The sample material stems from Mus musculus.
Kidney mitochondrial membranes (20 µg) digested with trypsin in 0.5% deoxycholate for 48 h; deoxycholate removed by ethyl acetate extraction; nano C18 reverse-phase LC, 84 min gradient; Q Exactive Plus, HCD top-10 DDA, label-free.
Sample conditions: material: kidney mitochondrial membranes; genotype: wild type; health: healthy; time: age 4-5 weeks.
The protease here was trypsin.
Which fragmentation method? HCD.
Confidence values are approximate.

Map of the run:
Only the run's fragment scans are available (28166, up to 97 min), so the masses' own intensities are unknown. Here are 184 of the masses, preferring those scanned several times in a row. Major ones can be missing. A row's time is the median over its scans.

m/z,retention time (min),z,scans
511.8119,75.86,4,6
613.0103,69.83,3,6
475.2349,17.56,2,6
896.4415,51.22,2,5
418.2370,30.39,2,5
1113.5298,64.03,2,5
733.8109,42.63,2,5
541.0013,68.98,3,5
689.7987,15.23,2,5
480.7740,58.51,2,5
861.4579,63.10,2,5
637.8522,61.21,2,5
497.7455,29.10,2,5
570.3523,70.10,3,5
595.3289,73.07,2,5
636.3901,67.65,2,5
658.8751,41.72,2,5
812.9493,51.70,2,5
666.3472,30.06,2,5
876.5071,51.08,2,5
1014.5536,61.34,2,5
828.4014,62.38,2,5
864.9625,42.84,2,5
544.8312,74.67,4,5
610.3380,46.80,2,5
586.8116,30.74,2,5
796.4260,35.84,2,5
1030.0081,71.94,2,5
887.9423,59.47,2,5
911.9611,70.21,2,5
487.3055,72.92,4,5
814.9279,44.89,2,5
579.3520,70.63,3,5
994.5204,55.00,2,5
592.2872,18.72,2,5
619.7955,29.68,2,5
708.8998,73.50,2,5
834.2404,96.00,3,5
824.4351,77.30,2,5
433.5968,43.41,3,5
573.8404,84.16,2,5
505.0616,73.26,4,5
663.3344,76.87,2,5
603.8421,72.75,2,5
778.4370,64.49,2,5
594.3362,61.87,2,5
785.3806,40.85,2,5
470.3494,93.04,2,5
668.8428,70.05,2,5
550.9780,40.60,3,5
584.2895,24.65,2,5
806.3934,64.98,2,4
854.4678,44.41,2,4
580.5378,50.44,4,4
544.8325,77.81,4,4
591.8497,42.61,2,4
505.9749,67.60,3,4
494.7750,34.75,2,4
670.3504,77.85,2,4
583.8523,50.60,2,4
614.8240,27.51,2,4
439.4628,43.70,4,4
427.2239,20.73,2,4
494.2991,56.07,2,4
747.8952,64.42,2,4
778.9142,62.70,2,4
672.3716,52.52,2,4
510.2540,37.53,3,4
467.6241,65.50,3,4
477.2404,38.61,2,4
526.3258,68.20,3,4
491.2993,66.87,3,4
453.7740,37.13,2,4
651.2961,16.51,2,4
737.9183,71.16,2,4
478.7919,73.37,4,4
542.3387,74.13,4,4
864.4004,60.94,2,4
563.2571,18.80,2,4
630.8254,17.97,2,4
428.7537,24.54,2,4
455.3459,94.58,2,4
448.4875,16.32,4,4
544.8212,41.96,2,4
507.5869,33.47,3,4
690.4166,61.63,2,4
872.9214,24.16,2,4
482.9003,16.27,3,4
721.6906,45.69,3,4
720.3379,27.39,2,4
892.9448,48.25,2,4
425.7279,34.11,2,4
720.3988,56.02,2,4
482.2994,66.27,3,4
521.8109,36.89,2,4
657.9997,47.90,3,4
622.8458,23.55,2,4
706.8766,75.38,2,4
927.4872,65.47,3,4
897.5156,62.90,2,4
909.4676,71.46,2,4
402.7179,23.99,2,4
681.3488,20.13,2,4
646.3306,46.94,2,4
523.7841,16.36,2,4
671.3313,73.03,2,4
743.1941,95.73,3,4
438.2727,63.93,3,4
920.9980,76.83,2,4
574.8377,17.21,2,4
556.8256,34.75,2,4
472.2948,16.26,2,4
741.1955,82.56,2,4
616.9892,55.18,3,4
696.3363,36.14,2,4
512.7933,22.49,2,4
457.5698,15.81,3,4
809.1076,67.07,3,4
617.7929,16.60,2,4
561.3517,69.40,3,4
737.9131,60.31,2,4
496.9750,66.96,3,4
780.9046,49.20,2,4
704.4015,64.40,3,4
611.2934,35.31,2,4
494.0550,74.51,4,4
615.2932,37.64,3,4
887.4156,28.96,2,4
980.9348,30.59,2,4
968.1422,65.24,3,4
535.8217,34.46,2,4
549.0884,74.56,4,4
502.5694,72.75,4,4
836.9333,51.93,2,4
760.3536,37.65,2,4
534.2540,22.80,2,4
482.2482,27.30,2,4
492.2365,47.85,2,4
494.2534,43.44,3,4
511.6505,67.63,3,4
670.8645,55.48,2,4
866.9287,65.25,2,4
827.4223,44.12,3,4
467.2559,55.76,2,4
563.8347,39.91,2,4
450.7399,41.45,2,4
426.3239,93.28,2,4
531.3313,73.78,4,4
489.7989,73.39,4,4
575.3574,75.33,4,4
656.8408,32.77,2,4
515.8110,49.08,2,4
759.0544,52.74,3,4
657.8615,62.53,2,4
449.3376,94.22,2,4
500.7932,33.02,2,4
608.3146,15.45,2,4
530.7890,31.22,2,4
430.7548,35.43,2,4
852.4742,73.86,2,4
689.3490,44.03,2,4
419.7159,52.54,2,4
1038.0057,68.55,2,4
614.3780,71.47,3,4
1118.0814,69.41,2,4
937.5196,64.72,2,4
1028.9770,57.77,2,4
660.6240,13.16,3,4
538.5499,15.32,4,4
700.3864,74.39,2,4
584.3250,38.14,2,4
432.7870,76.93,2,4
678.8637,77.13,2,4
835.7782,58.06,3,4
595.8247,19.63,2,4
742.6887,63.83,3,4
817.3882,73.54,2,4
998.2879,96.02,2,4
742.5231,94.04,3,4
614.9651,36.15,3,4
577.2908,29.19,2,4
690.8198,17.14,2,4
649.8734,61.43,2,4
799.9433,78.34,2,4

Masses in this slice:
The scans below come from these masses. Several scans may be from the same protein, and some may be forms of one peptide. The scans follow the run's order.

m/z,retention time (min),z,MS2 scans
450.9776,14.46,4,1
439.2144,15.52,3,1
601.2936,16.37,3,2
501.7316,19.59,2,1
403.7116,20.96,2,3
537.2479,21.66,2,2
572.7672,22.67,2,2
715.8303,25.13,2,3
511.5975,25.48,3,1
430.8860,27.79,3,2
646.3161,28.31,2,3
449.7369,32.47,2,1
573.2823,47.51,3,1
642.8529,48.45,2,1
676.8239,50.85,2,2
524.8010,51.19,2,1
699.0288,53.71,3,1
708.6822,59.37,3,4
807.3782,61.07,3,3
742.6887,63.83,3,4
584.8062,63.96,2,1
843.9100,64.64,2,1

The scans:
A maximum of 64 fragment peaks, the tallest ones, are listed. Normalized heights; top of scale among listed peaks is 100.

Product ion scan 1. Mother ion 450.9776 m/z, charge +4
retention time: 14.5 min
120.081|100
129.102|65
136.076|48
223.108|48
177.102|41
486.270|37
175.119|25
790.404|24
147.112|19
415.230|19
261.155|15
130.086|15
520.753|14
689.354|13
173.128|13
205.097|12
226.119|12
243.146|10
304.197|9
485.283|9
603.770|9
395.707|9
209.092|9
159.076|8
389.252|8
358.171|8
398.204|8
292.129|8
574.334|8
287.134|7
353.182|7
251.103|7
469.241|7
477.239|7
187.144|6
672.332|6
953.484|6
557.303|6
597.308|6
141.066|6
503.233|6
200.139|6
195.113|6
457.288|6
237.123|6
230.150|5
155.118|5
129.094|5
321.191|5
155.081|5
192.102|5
Assignment: KTGQAAGFSYTDANKNK, confident
From: Cytochrome c, somatic (Cycs, P62897)
Fragment assignments: 120.081 (imm(F)) | 129.102 (y1-H2O) | 130.086 (y1-NH3) | 136.076 (imm(Y)) | 141.066 (internal TG-H2O) | 147.112 (y1) | 159.076 (internal TG) | 177.102 (internal GF-CO) | 205.097 (internal GF) | 223.108 (internal SY-CO) | 230.150 (b2) | 243.146 (y2-H2O) | 251.103 (internal SY) | 261.155 (y2) | 287.134 (internal TGQ) | 292.129 (internal GFS) | 358.171 (internal TGQA) | 389.252 (y3) | 395.707 (y7^2) | 398.204 (b4-NH3) | 415.230 (b4) | 469.241 (b5-NH3) | 477.239 (y8^2) | 485.283 (y4-H2O) | 486.270 (b5) | 520.753 (y9^2) | 557.303 (b6) | 574.334 (y5) | 597.308 (b7-NH3) | 672.332 (y6-NH3) | 689.354 (y6) | 790.404 (y7) | 953.484 (y8)

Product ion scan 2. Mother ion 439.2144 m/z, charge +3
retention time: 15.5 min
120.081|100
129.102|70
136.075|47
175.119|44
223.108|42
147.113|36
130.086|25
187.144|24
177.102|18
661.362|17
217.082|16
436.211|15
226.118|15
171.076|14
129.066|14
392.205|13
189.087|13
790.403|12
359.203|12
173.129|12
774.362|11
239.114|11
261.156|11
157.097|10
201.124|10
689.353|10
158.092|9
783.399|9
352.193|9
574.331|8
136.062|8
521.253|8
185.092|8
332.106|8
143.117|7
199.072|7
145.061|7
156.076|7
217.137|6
Against scan 1, this peptide measures about 485.26 Da lighter. The peaks in common include that scan's y1, y2, y5, y6 and y7.
Assignment: AGFSYTDANKNK, confident
From: Cytochrome c, somatic (Cycs, P62897)
Fragment assignments: 120.081 (imm(F)) | 129.066 (b2) | 129.102 (y1-H2O) | 130.086 (y1-NH3) | 136.075 (imm(Y)) | 147.113 (y1) | 261.156 (y2) | 574.331 (y5) | 689.353 (y6) | 790.403 (y7)

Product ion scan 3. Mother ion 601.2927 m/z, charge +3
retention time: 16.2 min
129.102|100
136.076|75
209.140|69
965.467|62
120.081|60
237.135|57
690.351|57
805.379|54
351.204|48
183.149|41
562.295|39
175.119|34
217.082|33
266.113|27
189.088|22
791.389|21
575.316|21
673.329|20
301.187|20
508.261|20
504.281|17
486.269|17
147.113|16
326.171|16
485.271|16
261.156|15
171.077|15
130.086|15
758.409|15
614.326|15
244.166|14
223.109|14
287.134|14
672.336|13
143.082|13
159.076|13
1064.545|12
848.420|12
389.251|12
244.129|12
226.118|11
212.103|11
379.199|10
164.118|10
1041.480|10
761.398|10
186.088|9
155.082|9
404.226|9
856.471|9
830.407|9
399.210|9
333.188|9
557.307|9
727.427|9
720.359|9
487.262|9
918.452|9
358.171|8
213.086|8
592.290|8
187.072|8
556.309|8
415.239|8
Relative to scan 1, this peptide measures about 0.97 Da heavier. Recurring here: that scan's b5, b6, y1, y2 and y3. Shifted by that mass: that scan's y5 to 575.316, y7 to 791.389.
Assignment: KTGQAAGFSYTDAN(deam)KNK, probable
From: Cytochrome c, somatic (Cycs, P62897)
Fragment assignments: 120.081 (imm(F)) | 129.102 (y1-H2O) | 130.086 (y1-NH3) | 136.076 (imm(Y)) | 147.113 (y1) | 244.129 (y2-NH3) | 261.156 (y2) | 287.134 (internal TGQ) | 358.171 (internal N(deam)KN) | 389.251 (y3) | 486.269 (b5) | 504.281 (y4) | 557.307 (b6) | 575.316 (y5) | 614.326 (b7) | 672.336 (y6-H2O) | 690.351 (y6) | 761.398 (b8) | 791.389 (y7) | 830.407 (b9-H2O) | 848.420 (b9) | 1041.480 (y9)

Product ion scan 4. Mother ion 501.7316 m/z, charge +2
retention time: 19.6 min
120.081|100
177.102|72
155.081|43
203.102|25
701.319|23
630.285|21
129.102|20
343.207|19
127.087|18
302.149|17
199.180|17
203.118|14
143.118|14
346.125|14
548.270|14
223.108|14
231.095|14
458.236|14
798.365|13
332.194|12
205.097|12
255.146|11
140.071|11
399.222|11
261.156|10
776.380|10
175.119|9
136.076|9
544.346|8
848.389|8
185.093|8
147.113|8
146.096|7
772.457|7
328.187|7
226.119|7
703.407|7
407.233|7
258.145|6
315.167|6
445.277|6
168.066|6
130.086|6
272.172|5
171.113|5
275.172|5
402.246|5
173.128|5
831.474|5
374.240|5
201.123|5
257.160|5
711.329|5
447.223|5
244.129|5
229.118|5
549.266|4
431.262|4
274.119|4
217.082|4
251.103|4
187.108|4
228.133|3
Assignment: GFSYTDANK, confident
From: Cytochrome c, somatic (Cycs, P62897) (or a close relative)
Fragment assignments: 120.081 (imm(F)) | 129.102 (y1-H2O) | 130.086 (y1-NH3) | 136.076 (imm(Y)) | 147.113 (y1) | 177.102 (a2) | 205.097 (b2) | 244.129 (y2-NH3) | 261.156 (y2) | 274.119 (b3-H2O) | 315.167 (y3-NH3) | 332.194 (y3) | 447.223 (y4) | 548.270 (y5) | 711.329 (y6) | 798.365 (y7)

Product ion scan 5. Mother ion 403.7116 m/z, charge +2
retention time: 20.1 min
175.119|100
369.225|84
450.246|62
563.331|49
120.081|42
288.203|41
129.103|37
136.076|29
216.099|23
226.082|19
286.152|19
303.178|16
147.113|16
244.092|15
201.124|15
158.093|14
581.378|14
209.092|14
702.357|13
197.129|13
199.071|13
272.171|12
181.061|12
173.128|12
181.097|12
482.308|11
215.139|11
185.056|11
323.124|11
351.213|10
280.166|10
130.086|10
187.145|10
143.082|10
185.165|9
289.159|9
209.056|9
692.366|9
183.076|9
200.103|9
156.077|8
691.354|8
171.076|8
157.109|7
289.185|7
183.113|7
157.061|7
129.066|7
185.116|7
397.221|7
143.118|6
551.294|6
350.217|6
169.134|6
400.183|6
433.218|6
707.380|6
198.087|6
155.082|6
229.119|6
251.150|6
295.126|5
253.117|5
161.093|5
Assignment: NEPPPPR, probable
From: SAFB-like transcription modulator (Sltm, Q8CH25)
Fragment assignments: 157.109 (y1-H2O) | 158.093 (y1-NH3) | 175.119 (y1) | 216.099 (a2) | 226.082 (b2-H2O) | 244.092 (b2) | 272.171 (y2) | 351.213 (y3-H2O) | 369.225 (y3) | 563.331 (y5) | 692.366 (y6)

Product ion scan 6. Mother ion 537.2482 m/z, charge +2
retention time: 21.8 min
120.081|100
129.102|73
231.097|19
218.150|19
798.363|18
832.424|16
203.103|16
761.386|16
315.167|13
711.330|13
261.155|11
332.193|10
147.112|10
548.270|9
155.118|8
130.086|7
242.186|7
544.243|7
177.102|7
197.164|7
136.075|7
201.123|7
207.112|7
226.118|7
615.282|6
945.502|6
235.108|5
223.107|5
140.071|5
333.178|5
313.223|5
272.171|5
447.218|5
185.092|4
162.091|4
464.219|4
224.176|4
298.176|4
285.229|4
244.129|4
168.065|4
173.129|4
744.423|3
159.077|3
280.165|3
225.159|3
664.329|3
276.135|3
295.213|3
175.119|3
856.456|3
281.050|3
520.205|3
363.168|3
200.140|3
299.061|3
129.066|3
Against scan 4, the neutral mass is about 71.03 Da heavier. Shared peaks include scan 4's y1, y2, y3, y4, y5, y6 and y7. Shifted by that mass: scan 4's b2 to 276.135 (b3 here).
Assignment: AGFSYTDANK, confident
From: Cytochrome c, somatic (Cycs, P62897)
Fragment assignments: 120.081 (imm(F)) | 129.066 (b2) | 129.102 (y1-H2O) | 130.086 (y1-NH3) | 136.075 (imm(Y)) | 147.112 (y1) | 207.112 (internal FS-CO) | 235.108 (internal FS) | 244.129 (y2-NH3) | 261.155 (y2) | 276.135 (b3) | 315.167 (y3-NH3) | 332.193 (y3) | 363.168 (b4) | 447.218 (y4) | 464.219 (y8-H2O^2) | 548.270 (y5) | 711.330 (y6) | 798.363 (y7)

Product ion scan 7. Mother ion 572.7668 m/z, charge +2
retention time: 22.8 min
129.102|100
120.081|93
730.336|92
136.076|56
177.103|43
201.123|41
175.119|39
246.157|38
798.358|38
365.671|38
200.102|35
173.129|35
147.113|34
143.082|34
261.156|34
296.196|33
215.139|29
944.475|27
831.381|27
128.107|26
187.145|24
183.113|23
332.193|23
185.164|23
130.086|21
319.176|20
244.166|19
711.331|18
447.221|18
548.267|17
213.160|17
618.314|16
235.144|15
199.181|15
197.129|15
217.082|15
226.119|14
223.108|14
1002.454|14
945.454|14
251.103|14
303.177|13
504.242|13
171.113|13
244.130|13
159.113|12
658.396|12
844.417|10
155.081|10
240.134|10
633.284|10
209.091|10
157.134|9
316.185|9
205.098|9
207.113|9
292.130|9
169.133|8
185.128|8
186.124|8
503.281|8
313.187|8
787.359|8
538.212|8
Relative to scan 6, the neutral mass is about 71.04 Da heavier. Shared peaks include scan 6's y1, y2, y3, y4, y5, y6 and y7. Moved by the same mass: that scan's b2 to 200.102 (b3 here).
Assignment: AAGFSYTDANK, confident
From: Cytochrome c, somatic (Cycs, P62897)
Fragment assignments: 120.081 (imm(F)) | 129.102 (y1-H2O) | 130.086 (y1-NH3) | 136.076 (imm(Y)) | 143.082 (b2) | 147.113 (y1) | 200.102 (b3) | 244.130 (y2-NH3) | 261.156 (y2) | 292.130 (internal GFS) | 332.193 (y3) | 447.221 (y4) | 548.267 (y5) | 711.331 (y6) | 798.358 (y7) | 1002.454 (y9)

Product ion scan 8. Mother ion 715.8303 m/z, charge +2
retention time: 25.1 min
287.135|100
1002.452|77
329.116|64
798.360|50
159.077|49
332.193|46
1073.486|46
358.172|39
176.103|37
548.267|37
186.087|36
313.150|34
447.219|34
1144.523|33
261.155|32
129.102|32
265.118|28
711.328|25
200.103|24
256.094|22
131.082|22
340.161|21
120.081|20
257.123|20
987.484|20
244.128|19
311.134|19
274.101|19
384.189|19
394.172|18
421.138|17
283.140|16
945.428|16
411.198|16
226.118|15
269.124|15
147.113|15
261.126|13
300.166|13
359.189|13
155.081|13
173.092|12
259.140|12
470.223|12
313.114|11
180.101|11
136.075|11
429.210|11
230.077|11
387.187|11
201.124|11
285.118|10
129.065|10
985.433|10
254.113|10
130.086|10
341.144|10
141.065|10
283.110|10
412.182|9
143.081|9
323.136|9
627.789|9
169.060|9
Relative to scan 7, this peptide measures about 286.13 Da heavier. The peaks in common include scan 7's y1, y2, y3, y4, y5, y6, y7 and y9. Shifted by that mass: that scan's b2 to 429.210 (b5 here).
Assignment: TGQAAGFSYTDANK, confident
From: Cytochrome c, somatic (Cycs, P62897)
Fragment assignments: 120.081 (imm(F)) | 129.065 (internal AG) | 129.102 (y1-H2O) | 130.086 (y1-NH3) | 131.082 (a2) | 136.075 (imm(Y)) | 141.065 (b2-H2O) | 143.081 (internal AA) | 147.113 (y1) | 159.077 (b2) | 186.087 (internal GQ) | 200.103 (internal QA) | 244.128 (y2-NH3) | 257.123 (internal GQA) | 259.140 (a3) | 261.155 (y2) | 265.118 (internal YT) | 269.124 (b3-H2O) | 287.135 (b3) | 332.193 (y3) | 340.161 (b4-H2O) | 341.144 (b4-NH3) | 358.172 (b4) | 411.198 (b5-H2O) | 412.182 (b5-NH3) | 429.210 (b5) | 447.219 (y4) | 548.267 (y5) | 627.789 (y12-H2O^2) | 711.328 (y6) | 798.360 (y7) | 945.428 (y8) | 985.433 (y9-NH3) | 1002.452 (y9) | 1073.486 (y10) | 1144.523 (y11)

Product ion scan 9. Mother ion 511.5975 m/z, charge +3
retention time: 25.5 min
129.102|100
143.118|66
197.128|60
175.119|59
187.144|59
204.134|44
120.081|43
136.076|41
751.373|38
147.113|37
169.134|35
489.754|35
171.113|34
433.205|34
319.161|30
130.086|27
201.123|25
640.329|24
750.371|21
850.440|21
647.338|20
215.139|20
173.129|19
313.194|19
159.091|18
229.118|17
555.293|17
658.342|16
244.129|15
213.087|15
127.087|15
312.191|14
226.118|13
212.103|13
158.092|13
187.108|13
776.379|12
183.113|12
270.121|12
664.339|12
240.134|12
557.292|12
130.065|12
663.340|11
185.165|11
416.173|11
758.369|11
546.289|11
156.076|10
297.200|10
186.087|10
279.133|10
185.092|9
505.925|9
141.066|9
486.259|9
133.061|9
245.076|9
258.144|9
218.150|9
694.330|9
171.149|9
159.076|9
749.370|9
Assignment: RTPAEIREEFER, likely
From: DnaJ homolog subfamily C member 11 (Dnajc11, Q5U458), if the peptide is right
Fragment assignments: 120.081 (imm(F)) | 158.092 (y1-NH3) | 175.119 (y1) | 226.118 (y3^2) | 489.754 (y7^2) | 505.925 (prec-NH3^3) | 555.293 (b5)

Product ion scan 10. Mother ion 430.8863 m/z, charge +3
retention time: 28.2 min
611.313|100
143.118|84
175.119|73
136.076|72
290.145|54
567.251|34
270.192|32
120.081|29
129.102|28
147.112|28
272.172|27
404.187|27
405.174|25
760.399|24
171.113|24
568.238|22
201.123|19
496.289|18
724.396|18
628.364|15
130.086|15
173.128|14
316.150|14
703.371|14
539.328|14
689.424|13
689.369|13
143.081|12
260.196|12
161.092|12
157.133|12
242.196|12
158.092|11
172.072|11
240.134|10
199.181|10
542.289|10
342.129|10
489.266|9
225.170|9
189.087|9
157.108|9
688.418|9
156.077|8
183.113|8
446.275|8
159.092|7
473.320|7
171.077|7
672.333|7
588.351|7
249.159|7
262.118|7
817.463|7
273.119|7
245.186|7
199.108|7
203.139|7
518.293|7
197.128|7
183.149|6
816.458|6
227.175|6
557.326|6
Assignment: RLPEDLYNDR, confident
From: Cytochrome b-c1 complex subunit 7 (Uqcrb, Q9D855)
Fragment assignments: 136.076 (imm(Y)) | 157.108 (y1-H2O) | 158.092 (y1-NH3) | 175.119 (y1) | 240.134 (b4-NH3^2) | 242.196 (a2) | 270.192 (b2) | 273.119 (y2-NH3) | 290.145 (y2) | 342.129 (internal PED) | 404.187 (y3) | 496.289 (b4) | 567.251 (y4) | 611.313 (b5) | 724.396 (b6)

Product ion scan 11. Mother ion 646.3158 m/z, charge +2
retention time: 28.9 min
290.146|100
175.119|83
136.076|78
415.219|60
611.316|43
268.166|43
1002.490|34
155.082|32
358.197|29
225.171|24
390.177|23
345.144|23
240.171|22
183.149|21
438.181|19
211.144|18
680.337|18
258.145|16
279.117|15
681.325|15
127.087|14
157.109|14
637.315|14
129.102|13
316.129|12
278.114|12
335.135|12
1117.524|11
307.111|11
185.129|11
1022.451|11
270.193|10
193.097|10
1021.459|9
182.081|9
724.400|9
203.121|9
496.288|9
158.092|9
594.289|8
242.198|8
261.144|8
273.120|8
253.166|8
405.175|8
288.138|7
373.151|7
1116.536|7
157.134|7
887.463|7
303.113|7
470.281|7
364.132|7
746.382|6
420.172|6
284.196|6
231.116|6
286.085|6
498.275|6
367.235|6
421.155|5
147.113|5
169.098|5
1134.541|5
Relative to scan 10, the neutral mass is about 0.98 Da heavier. The peaks in common include scan 10's b2, b4, b5, b6, y1 and y2. Shifted by that mass: that scan's y3 to 405.175.
Assignment: RLPEDLYN(deam)DR, confident
From: Cytochrome b-c1 complex subunit 7 (Uqcrb, Q9D855)
Fragment assignments: 136.076 (imm(Y)) | 157.109 (y1-H2O) | 158.092 (y1-NH3) | 175.119 (y1) | 183.149 (internal LP-CO) | 211.144 (internal LP) | 242.198 (a2) | 253.166 (b2-NH3) | 270.193 (b2) | 273.120 (y2-NH3) | 290.146 (y2) | 405.175 (y3) | 496.288 (b4) | 594.289 (b5-NH3) | 611.316 (b5) | 637.315 (prec-H2O^2) | 681.325 (y5) | 724.400 (b6) | 887.463 (b7) | 1002.490 (b8) | 1022.451 (y8) | 1117.524 (b9)

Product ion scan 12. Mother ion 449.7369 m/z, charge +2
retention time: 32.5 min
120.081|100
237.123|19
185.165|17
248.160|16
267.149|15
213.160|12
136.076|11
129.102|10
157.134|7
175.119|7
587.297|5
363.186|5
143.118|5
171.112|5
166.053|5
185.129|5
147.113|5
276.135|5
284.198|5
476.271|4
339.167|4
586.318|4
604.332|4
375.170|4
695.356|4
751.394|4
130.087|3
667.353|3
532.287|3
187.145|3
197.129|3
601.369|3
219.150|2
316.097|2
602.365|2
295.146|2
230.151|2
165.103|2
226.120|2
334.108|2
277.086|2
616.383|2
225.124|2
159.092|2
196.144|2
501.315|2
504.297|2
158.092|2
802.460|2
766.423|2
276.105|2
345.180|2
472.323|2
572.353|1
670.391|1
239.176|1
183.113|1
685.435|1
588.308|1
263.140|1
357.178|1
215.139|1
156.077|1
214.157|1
Assignment: FFQIDTK, confident
From: Cytochrome P450 2J5 (Cyp2j5, O54749)
Fragment assignments: 120.081 (imm(F)) | 129.102 (y1-H2O) | 130.087 (y1-NH3) | 147.113 (y1) | 230.151 (y2-H2O) | 248.160 (y2) | 267.149 (a2) | 276.135 (internal FQ) | 295.146 (b2) | 345.180 (y3-H2O) | 357.178 (internal QID) | 363.186 (y3) | 476.271 (y4) | 586.318 (y5-H2O) | 587.297 (y5-NH3) | 604.332 (y5) | 751.394 (y6)

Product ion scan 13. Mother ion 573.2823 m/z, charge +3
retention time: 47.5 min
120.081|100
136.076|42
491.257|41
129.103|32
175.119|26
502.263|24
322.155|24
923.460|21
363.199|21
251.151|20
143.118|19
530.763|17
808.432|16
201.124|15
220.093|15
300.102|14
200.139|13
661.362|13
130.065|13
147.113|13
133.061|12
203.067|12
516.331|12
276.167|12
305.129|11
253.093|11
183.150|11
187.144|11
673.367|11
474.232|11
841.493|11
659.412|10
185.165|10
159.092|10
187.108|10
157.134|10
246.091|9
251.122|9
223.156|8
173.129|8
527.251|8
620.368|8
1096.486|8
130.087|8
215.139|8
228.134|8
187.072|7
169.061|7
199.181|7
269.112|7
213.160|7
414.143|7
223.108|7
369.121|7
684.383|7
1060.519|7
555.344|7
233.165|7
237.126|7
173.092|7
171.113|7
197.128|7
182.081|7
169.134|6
Assignment: EGMNILHDFGIQSTR, confident
From: Glucose-6-phosphatase catalytic subunit 1 (G6pc1, P35576)
Fragment assignments: 120.081 (imm(F)) | 169.061 (b2-H2O) | 175.119 (y1) | 187.072 (b2) | 237.126 (y4-H2O^2) | 276.167 (y2) | 300.102 (b3-H2O) | 363.199 (y3) | 414.143 (b4-H2O) | 474.232 (y4-NH3) | 491.257 (y4) | 530.763 (y9^2) | 661.362 (y6) | 808.432 (y7) | 923.460 (y8) | 1060.519 (y9) | 1096.486 (b10-H2O)

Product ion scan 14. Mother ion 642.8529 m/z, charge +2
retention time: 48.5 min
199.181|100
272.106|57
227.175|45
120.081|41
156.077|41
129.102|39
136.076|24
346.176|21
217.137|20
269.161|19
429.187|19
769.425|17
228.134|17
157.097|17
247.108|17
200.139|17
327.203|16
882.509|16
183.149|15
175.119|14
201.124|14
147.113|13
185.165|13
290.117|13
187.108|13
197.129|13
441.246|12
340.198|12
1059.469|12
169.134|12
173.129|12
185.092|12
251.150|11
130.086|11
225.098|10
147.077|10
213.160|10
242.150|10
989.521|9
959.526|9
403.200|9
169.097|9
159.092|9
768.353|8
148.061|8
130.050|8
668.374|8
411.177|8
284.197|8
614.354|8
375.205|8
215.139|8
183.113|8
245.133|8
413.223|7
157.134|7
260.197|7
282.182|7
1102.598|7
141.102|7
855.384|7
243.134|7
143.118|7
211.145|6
Assignment: GTMILTNLTALH, confident
From: Cytochrome P450 2J5 (Cyp2j5, O54749)
Fragment assignments: 156.077 (y1) | 251.150 (y2-H2O) | 269.161 (y2) | 272.106 (b3-H2O) | 290.117 (b3) | 340.198 (y3) | 375.205 (a4) | 403.200 (b4) | 441.246 (y4) | 668.374 (y6) | 769.425 (y7) | 882.509 (y8)

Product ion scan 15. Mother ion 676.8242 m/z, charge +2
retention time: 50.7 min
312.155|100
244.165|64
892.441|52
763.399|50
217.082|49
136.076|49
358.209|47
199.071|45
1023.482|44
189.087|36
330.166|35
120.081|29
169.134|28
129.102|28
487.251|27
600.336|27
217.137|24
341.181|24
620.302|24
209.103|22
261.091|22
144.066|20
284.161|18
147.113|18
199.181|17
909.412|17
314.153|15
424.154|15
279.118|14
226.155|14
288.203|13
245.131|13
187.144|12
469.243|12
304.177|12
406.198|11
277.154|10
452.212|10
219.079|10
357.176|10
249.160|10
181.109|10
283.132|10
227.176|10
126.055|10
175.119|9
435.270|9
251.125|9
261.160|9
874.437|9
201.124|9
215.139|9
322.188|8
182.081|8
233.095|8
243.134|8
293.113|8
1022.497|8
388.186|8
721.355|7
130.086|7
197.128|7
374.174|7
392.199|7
Assignment: DTLMEYLENPK, confident
From: Cytochrome c, somatic (Cycs, P62897)
Fragment assignments: 129.102 (y1-H2O) | 130.086 (y1-NH3) | 136.076 (imm(Y)) | 147.113 (y1) | 187.144 (internal TL-CO) | 189.087 (a2) | 197.128 (internal TL-H2O) | 199.071 (b2-H2O) | 215.139 (internal TL) | 217.082 (b2) | 217.137 (internal LM-CO) | 226.155 (y2-H2O) | 233.095 (internal ME-CO) | 243.134 (internal LE) | 244.165 (y2) | 245.131 (internal LM) | 249.160 (internal YL-CO) | 261.091 (internal ME) | 277.154 (internal YL) | 293.113 (internal EY) | 312.155 (b3-H2O) | 330.166 (b3) | 341.181 (y3-NH3) | 357.176 (internal LEN) | 358.209 (y3) | 374.174 (internal LME) | 388.186 (internal EYL-H2O) | 406.198 (internal EYL) | 424.154 (internal MEY) | 469.243 (y4-H2O) | 487.251 (y4) | 600.336 (y5) | 763.399 (y6) | 874.437 (y7-H2O) | 892.441 (y7) | 1023.482 (y8)

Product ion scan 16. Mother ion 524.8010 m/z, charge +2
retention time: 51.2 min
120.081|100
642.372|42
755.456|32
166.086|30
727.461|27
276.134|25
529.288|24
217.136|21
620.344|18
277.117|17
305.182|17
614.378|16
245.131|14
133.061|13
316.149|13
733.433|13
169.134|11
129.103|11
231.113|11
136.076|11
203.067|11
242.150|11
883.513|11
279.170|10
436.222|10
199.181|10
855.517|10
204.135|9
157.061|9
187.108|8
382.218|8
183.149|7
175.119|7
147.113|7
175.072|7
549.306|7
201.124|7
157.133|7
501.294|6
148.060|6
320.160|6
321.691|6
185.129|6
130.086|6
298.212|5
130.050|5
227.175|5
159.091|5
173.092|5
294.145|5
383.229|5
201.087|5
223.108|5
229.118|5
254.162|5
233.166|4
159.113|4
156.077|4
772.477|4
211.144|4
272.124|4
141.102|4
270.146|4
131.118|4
Assignment: LALMALRNF, likely
From: Cytochrome P450 2J5 (Cyp2j5, O54749), if the peptide is right
Fragment assignments: 120.081 (imm(F)) | 157.133 (a2) | 166.086 (y1) | 185.129 (b2) | 298.212 (b3) | 436.222 (y3) | 549.306 (y4) | 620.344 (y5) | 855.517 (a8) | 883.513 (b8)

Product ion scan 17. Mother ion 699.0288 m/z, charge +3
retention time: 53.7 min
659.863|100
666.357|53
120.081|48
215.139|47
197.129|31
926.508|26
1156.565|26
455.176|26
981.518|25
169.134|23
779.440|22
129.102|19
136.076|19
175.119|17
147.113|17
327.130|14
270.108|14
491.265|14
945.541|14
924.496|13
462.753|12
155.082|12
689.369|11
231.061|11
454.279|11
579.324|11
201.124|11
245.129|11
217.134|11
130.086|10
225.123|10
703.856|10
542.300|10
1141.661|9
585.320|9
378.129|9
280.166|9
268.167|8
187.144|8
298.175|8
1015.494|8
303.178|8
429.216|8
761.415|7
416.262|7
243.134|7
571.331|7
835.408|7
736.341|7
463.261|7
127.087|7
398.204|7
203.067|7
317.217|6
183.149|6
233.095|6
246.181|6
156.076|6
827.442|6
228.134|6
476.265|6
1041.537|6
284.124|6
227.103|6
Assignment: FPVTMLPGDGVGPELMHAVK, confident
From: Isocitrate dehydrogenase [NAD] subunit, mitochondrial (Idh3b, Q91VA7)
Fragment assignments: 120.081 (imm(F)) | 129.102 (y1-H2O) | 130.086 (y1-NH3) | 147.113 (y1) | 217.134 (a2) | 245.129 (b2) | 246.181 (y2) | 268.167 (internal LPG) | 270.108 (internal PGD) | 280.166 (internal PVT-H2O) | 284.124 (internal GPE) | 298.175 (internal PVT) | 317.217 (y3) | 327.130 (internal PGDG) | 429.216 (internal PVTM) | 454.279 (y4) | 462.753 (y8^2) | 491.265 (y9^2) | 542.300 (internal PVTML) | 585.320 (y5) | 689.369 (b6) | 703.856 (y14^2) | 827.442 (y7) | 924.496 (y8) | 981.518 (y9) | 1015.494 (b10)

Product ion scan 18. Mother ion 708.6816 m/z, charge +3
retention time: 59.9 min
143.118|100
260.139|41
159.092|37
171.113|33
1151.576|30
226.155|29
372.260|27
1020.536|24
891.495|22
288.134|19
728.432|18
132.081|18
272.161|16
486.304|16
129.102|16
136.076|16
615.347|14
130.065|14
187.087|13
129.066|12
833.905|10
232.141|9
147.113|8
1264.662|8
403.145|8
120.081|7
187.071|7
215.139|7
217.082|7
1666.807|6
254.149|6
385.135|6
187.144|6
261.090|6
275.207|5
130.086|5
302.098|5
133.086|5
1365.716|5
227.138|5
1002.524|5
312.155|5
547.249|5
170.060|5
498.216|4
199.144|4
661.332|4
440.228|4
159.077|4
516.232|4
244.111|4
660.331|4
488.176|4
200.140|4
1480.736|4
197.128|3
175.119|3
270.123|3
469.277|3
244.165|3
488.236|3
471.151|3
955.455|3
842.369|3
Assignment: GITWGEDTLMEYLENPKK, confident
From: Cytochrome c, somatic (Cycs, P62897)
Fragment assignments: 129.102 (y1-H2O) | 130.086 (y1-NH3) | 136.076 (imm(Y)) | 143.118 (a2) | 147.113 (y1) | 159.077 (internal GE-CO) | 159.092 (imm(W)) | 171.113 (b2) | 187.071 (internal GE) | 187.144 (internal IT-CO) | 197.128 (internal IT-H2O) | 215.139 (internal IT) | 217.082 (internal DT) | 226.155 (internal PK) | 244.165 (a3) | 254.149 (b3-H2O) | 260.139 (internal TW-CO) | 261.090 (internal ME) | 270.123 (internal TW-H2O) | 272.161 (b3) | 275.207 (y2) | 288.134 (internal TW) | 302.098 (internal GED) | 372.260 (y3) | 403.145 (internal GEDT) | 440.228 (b4-H2O) | 469.277 (y4-NH3) | 486.304 (y4) | 488.176 (internal WGED) | 615.347 (y5) | 728.432 (y6) | 833.905 (y14^2) | 842.369 (b8-H2O) | 891.495 (y7) | 955.455 (b9-H2O) | 1002.524 (y8-H2O) | 1020.536 (y8) | 1151.576 (y9) | 1264.662 (y10) | 1365.716 (y11) | 1480.736 (y12) | 1666.807 (y14)

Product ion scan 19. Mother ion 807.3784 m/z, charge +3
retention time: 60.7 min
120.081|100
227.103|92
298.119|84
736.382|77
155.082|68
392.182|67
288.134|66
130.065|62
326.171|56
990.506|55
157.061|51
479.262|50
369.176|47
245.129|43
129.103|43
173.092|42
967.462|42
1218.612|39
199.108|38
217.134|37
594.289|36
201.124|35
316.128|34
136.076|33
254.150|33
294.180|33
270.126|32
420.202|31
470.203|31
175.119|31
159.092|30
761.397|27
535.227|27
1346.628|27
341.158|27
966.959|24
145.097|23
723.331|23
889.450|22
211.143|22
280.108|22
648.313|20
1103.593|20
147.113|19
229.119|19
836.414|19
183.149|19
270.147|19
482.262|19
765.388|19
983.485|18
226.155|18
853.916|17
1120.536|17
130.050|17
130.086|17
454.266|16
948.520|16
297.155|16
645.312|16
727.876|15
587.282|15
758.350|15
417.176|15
Assignment: EWATPEVFNPEHFLEN(deam)GQFK, confident
From: Cytochrome P450 2J5 (Cyp2j5, O54749)
Fragment assignments: 120.081 (imm(F)) | 129.103 (y1-H2O) | 130.086 (y1-NH3) | 147.113 (y1) | 159.092 (imm(W)) | 270.147 (internal ATP) | 288.134 (a2) | 294.180 (y2) | 298.119 (b2-H2O) | 316.128 (b2) | 326.171 (internal PEV) | 470.203 (b4-H2O) | 479.262 (y4) | 587.282 (internal PEVFN) | 594.289 (y5) | 723.331 (y6) | 836.414 (y7) | 853.916 (y14^2) | 966.959 (y16^2) | 967.462 (y16^2 iso1) | 983.485 (y8) | 1120.536 (y9) | 1346.628 (y11)

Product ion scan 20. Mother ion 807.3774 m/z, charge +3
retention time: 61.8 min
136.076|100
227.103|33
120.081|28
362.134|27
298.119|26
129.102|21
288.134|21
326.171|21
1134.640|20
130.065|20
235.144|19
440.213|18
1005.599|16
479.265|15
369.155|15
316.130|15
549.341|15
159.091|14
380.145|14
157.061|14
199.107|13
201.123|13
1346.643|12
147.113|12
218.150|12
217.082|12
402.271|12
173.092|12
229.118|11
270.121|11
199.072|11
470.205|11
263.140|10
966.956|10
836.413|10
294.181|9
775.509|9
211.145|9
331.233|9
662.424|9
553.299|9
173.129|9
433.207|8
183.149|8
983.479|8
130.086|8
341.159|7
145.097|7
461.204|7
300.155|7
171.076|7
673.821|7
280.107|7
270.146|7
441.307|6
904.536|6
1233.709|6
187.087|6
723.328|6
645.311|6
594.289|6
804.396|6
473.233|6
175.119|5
Same precursor as scan 19. The peaks in common include that scan's y2, y4, y5, y6, y7, y8, y11 and y16^2.
Assignment: EWATPEVFNPEHFLEN(deam)GQFK, confident
From: Cytochrome P450 2J5 (Cyp2j5, O54749)
Fragment assignments: 120.081 (imm(F)) | 129.102 (y1-H2O) | 130.086 (y1-NH3) | 147.113 (y1) | 159.091 (imm(W)) | 270.146 (internal ATP) | 288.134 (a2) | 294.181 (y2) | 298.119 (b2-H2O) | 316.130 (b2) | 326.171 (internal PEV) | 369.155 (b3-H2O) | 470.205 (b4-H2O) | 479.265 (y4) | 594.289 (y5) | 673.821 (y11^2) | 723.328 (y6) | 836.413 (y7) | 966.956 (y16^2) | 983.479 (y8) | 1346.643 (y11)

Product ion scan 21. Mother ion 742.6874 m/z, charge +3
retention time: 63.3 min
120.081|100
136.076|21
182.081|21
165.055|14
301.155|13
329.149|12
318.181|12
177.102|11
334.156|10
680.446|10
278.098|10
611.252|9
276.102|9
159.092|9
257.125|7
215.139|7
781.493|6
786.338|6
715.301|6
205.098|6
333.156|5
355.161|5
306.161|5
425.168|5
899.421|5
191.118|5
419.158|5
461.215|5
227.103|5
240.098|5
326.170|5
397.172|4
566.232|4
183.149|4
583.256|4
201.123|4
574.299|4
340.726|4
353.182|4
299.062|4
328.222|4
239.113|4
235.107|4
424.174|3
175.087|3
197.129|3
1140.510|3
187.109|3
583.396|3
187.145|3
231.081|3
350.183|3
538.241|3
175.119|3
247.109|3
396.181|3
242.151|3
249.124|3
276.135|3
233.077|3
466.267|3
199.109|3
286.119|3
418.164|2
Assignment: none found

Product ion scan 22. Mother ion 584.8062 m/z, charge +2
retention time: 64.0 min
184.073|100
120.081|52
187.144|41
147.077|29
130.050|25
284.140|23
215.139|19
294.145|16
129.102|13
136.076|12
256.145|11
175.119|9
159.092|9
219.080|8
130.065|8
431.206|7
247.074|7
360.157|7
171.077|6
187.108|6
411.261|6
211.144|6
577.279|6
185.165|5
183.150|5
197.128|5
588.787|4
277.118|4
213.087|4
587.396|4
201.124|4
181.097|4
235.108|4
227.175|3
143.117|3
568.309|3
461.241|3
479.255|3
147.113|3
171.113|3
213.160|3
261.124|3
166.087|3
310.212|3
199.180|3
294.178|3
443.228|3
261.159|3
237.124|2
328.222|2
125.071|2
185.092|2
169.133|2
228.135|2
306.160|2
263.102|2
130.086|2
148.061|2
Assignment: TIITYPWFQ, confident
From: Guanine nucleotide-binding protein subunit alpha-11 (Gna11, P21278) (or a close relative)
Fragment assignments: 120.081 (imm(F)) | 130.050 (y1-NH3) | 136.076 (imm(Y)) | 147.077 (y1) | 159.092 (imm(W)) | 187.144 (a2) | 197.128 (b2-H2O) | 199.180 (internal II-CO) | 215.139 (b2) | 227.175 (internal II) | 256.145 (internal PW-CO) | 261.124 (internal YP) | 277.118 (y2-NH3) | 284.140 (internal PW) | 294.145 (y2) | 310.212 (b3-H2O) | 328.222 (b3) | 411.261 (b4-H2O) | 431.206 (internal PWF) | 577.279 (y4)

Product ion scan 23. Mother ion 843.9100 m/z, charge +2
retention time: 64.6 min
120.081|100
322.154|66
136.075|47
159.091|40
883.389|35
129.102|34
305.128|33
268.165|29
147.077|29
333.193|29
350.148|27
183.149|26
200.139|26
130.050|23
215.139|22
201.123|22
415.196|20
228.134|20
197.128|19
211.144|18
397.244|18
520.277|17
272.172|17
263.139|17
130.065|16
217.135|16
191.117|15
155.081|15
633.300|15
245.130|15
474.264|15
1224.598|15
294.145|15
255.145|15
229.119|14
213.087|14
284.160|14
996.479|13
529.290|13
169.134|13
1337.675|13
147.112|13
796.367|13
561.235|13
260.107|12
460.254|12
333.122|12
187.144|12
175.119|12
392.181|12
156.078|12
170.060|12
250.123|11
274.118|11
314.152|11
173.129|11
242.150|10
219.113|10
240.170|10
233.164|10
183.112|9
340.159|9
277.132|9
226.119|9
Assignment: WYLDLISYGQDWK, confident
From: Beta-hexosaminidase subunit beta (Hexb, P20060)
Fragment assignments: 129.102 (y1-H2O) | 136.075 (imm(Y)) | 147.112 (y1) | 159.091 (imm(W)) | 322.154 (a2) | 333.193 (y2) | 350.148 (b2) | 392.181 (internal YLD) | 633.300 (y5) | 796.367 (y6) | 883.389 (y7) | 996.479 (y8) | 1224.598 (y10) | 1337.675 (y11)

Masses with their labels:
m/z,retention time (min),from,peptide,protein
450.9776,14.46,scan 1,KTGQAAGFSYTDANKNK,Cycs
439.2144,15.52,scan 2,AGFSYTDANKNK,Cycs
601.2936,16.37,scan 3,KTGQAAGFSYTDAN(deam)KNK,Cycs
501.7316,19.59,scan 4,GFSYTDANK,Cycs (or a close relative)
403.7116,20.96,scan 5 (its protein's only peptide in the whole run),NEPPPPR,Sltm (rests on one peptide)
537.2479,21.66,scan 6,AGFSYTDANK,Cycs
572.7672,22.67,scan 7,AAGFSYTDANK,Cycs
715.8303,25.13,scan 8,TGQAAGFSYTDANK,Cycs
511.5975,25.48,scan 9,RTPAEIREEFER (uncertain),"Dnajc11, if the peptide is right"
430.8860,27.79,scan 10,RLPEDLYNDR,Uqcrb
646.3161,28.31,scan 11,RLPEDLYN(deam)DR,Uqcrb
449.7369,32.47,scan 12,FFQIDTK,Cyp2j5
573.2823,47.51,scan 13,EGMNILHDFGIQSTR,G6pc1
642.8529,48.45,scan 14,GTMILTNLTALH,Cyp2j5
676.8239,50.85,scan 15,DTLMEYLENPK,Cycs
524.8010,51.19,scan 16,LALMALRNF (uncertain),"Cyp2j5, if the peptide is right"
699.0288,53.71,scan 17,FPVTMLPGDGVGPELMHAVK,Idh3b
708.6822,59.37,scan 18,GITWGEDTLMEYLENPKK,Cycs
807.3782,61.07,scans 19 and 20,EWATPEVFNPEHFLEN(deam)GQFK,Cyp2j5
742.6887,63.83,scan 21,not assigned,-
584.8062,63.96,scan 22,TIITYPWFQ,Gna11 (or a close relative)
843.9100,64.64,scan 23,WYLDLISYGQDWK,Hexb

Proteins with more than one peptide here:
- Scans 1, 2, 3, 4, 6, 7, 8, 15 and 18: 8 peptides of Cytochrome c, somatic (Cycs, P62897). These scans cover residues 40-74 of its 105 residues. 1 of the peptides could also come from a close relative.
- Scans 12, 14, 19 and 20: 3 peptides of Cytochrome P450 2J5 (Cyp2j5, O54749). These scans cover residues 56-62, 397-408 and 413-432 of its 501 residues. Scan 16 may belong here too.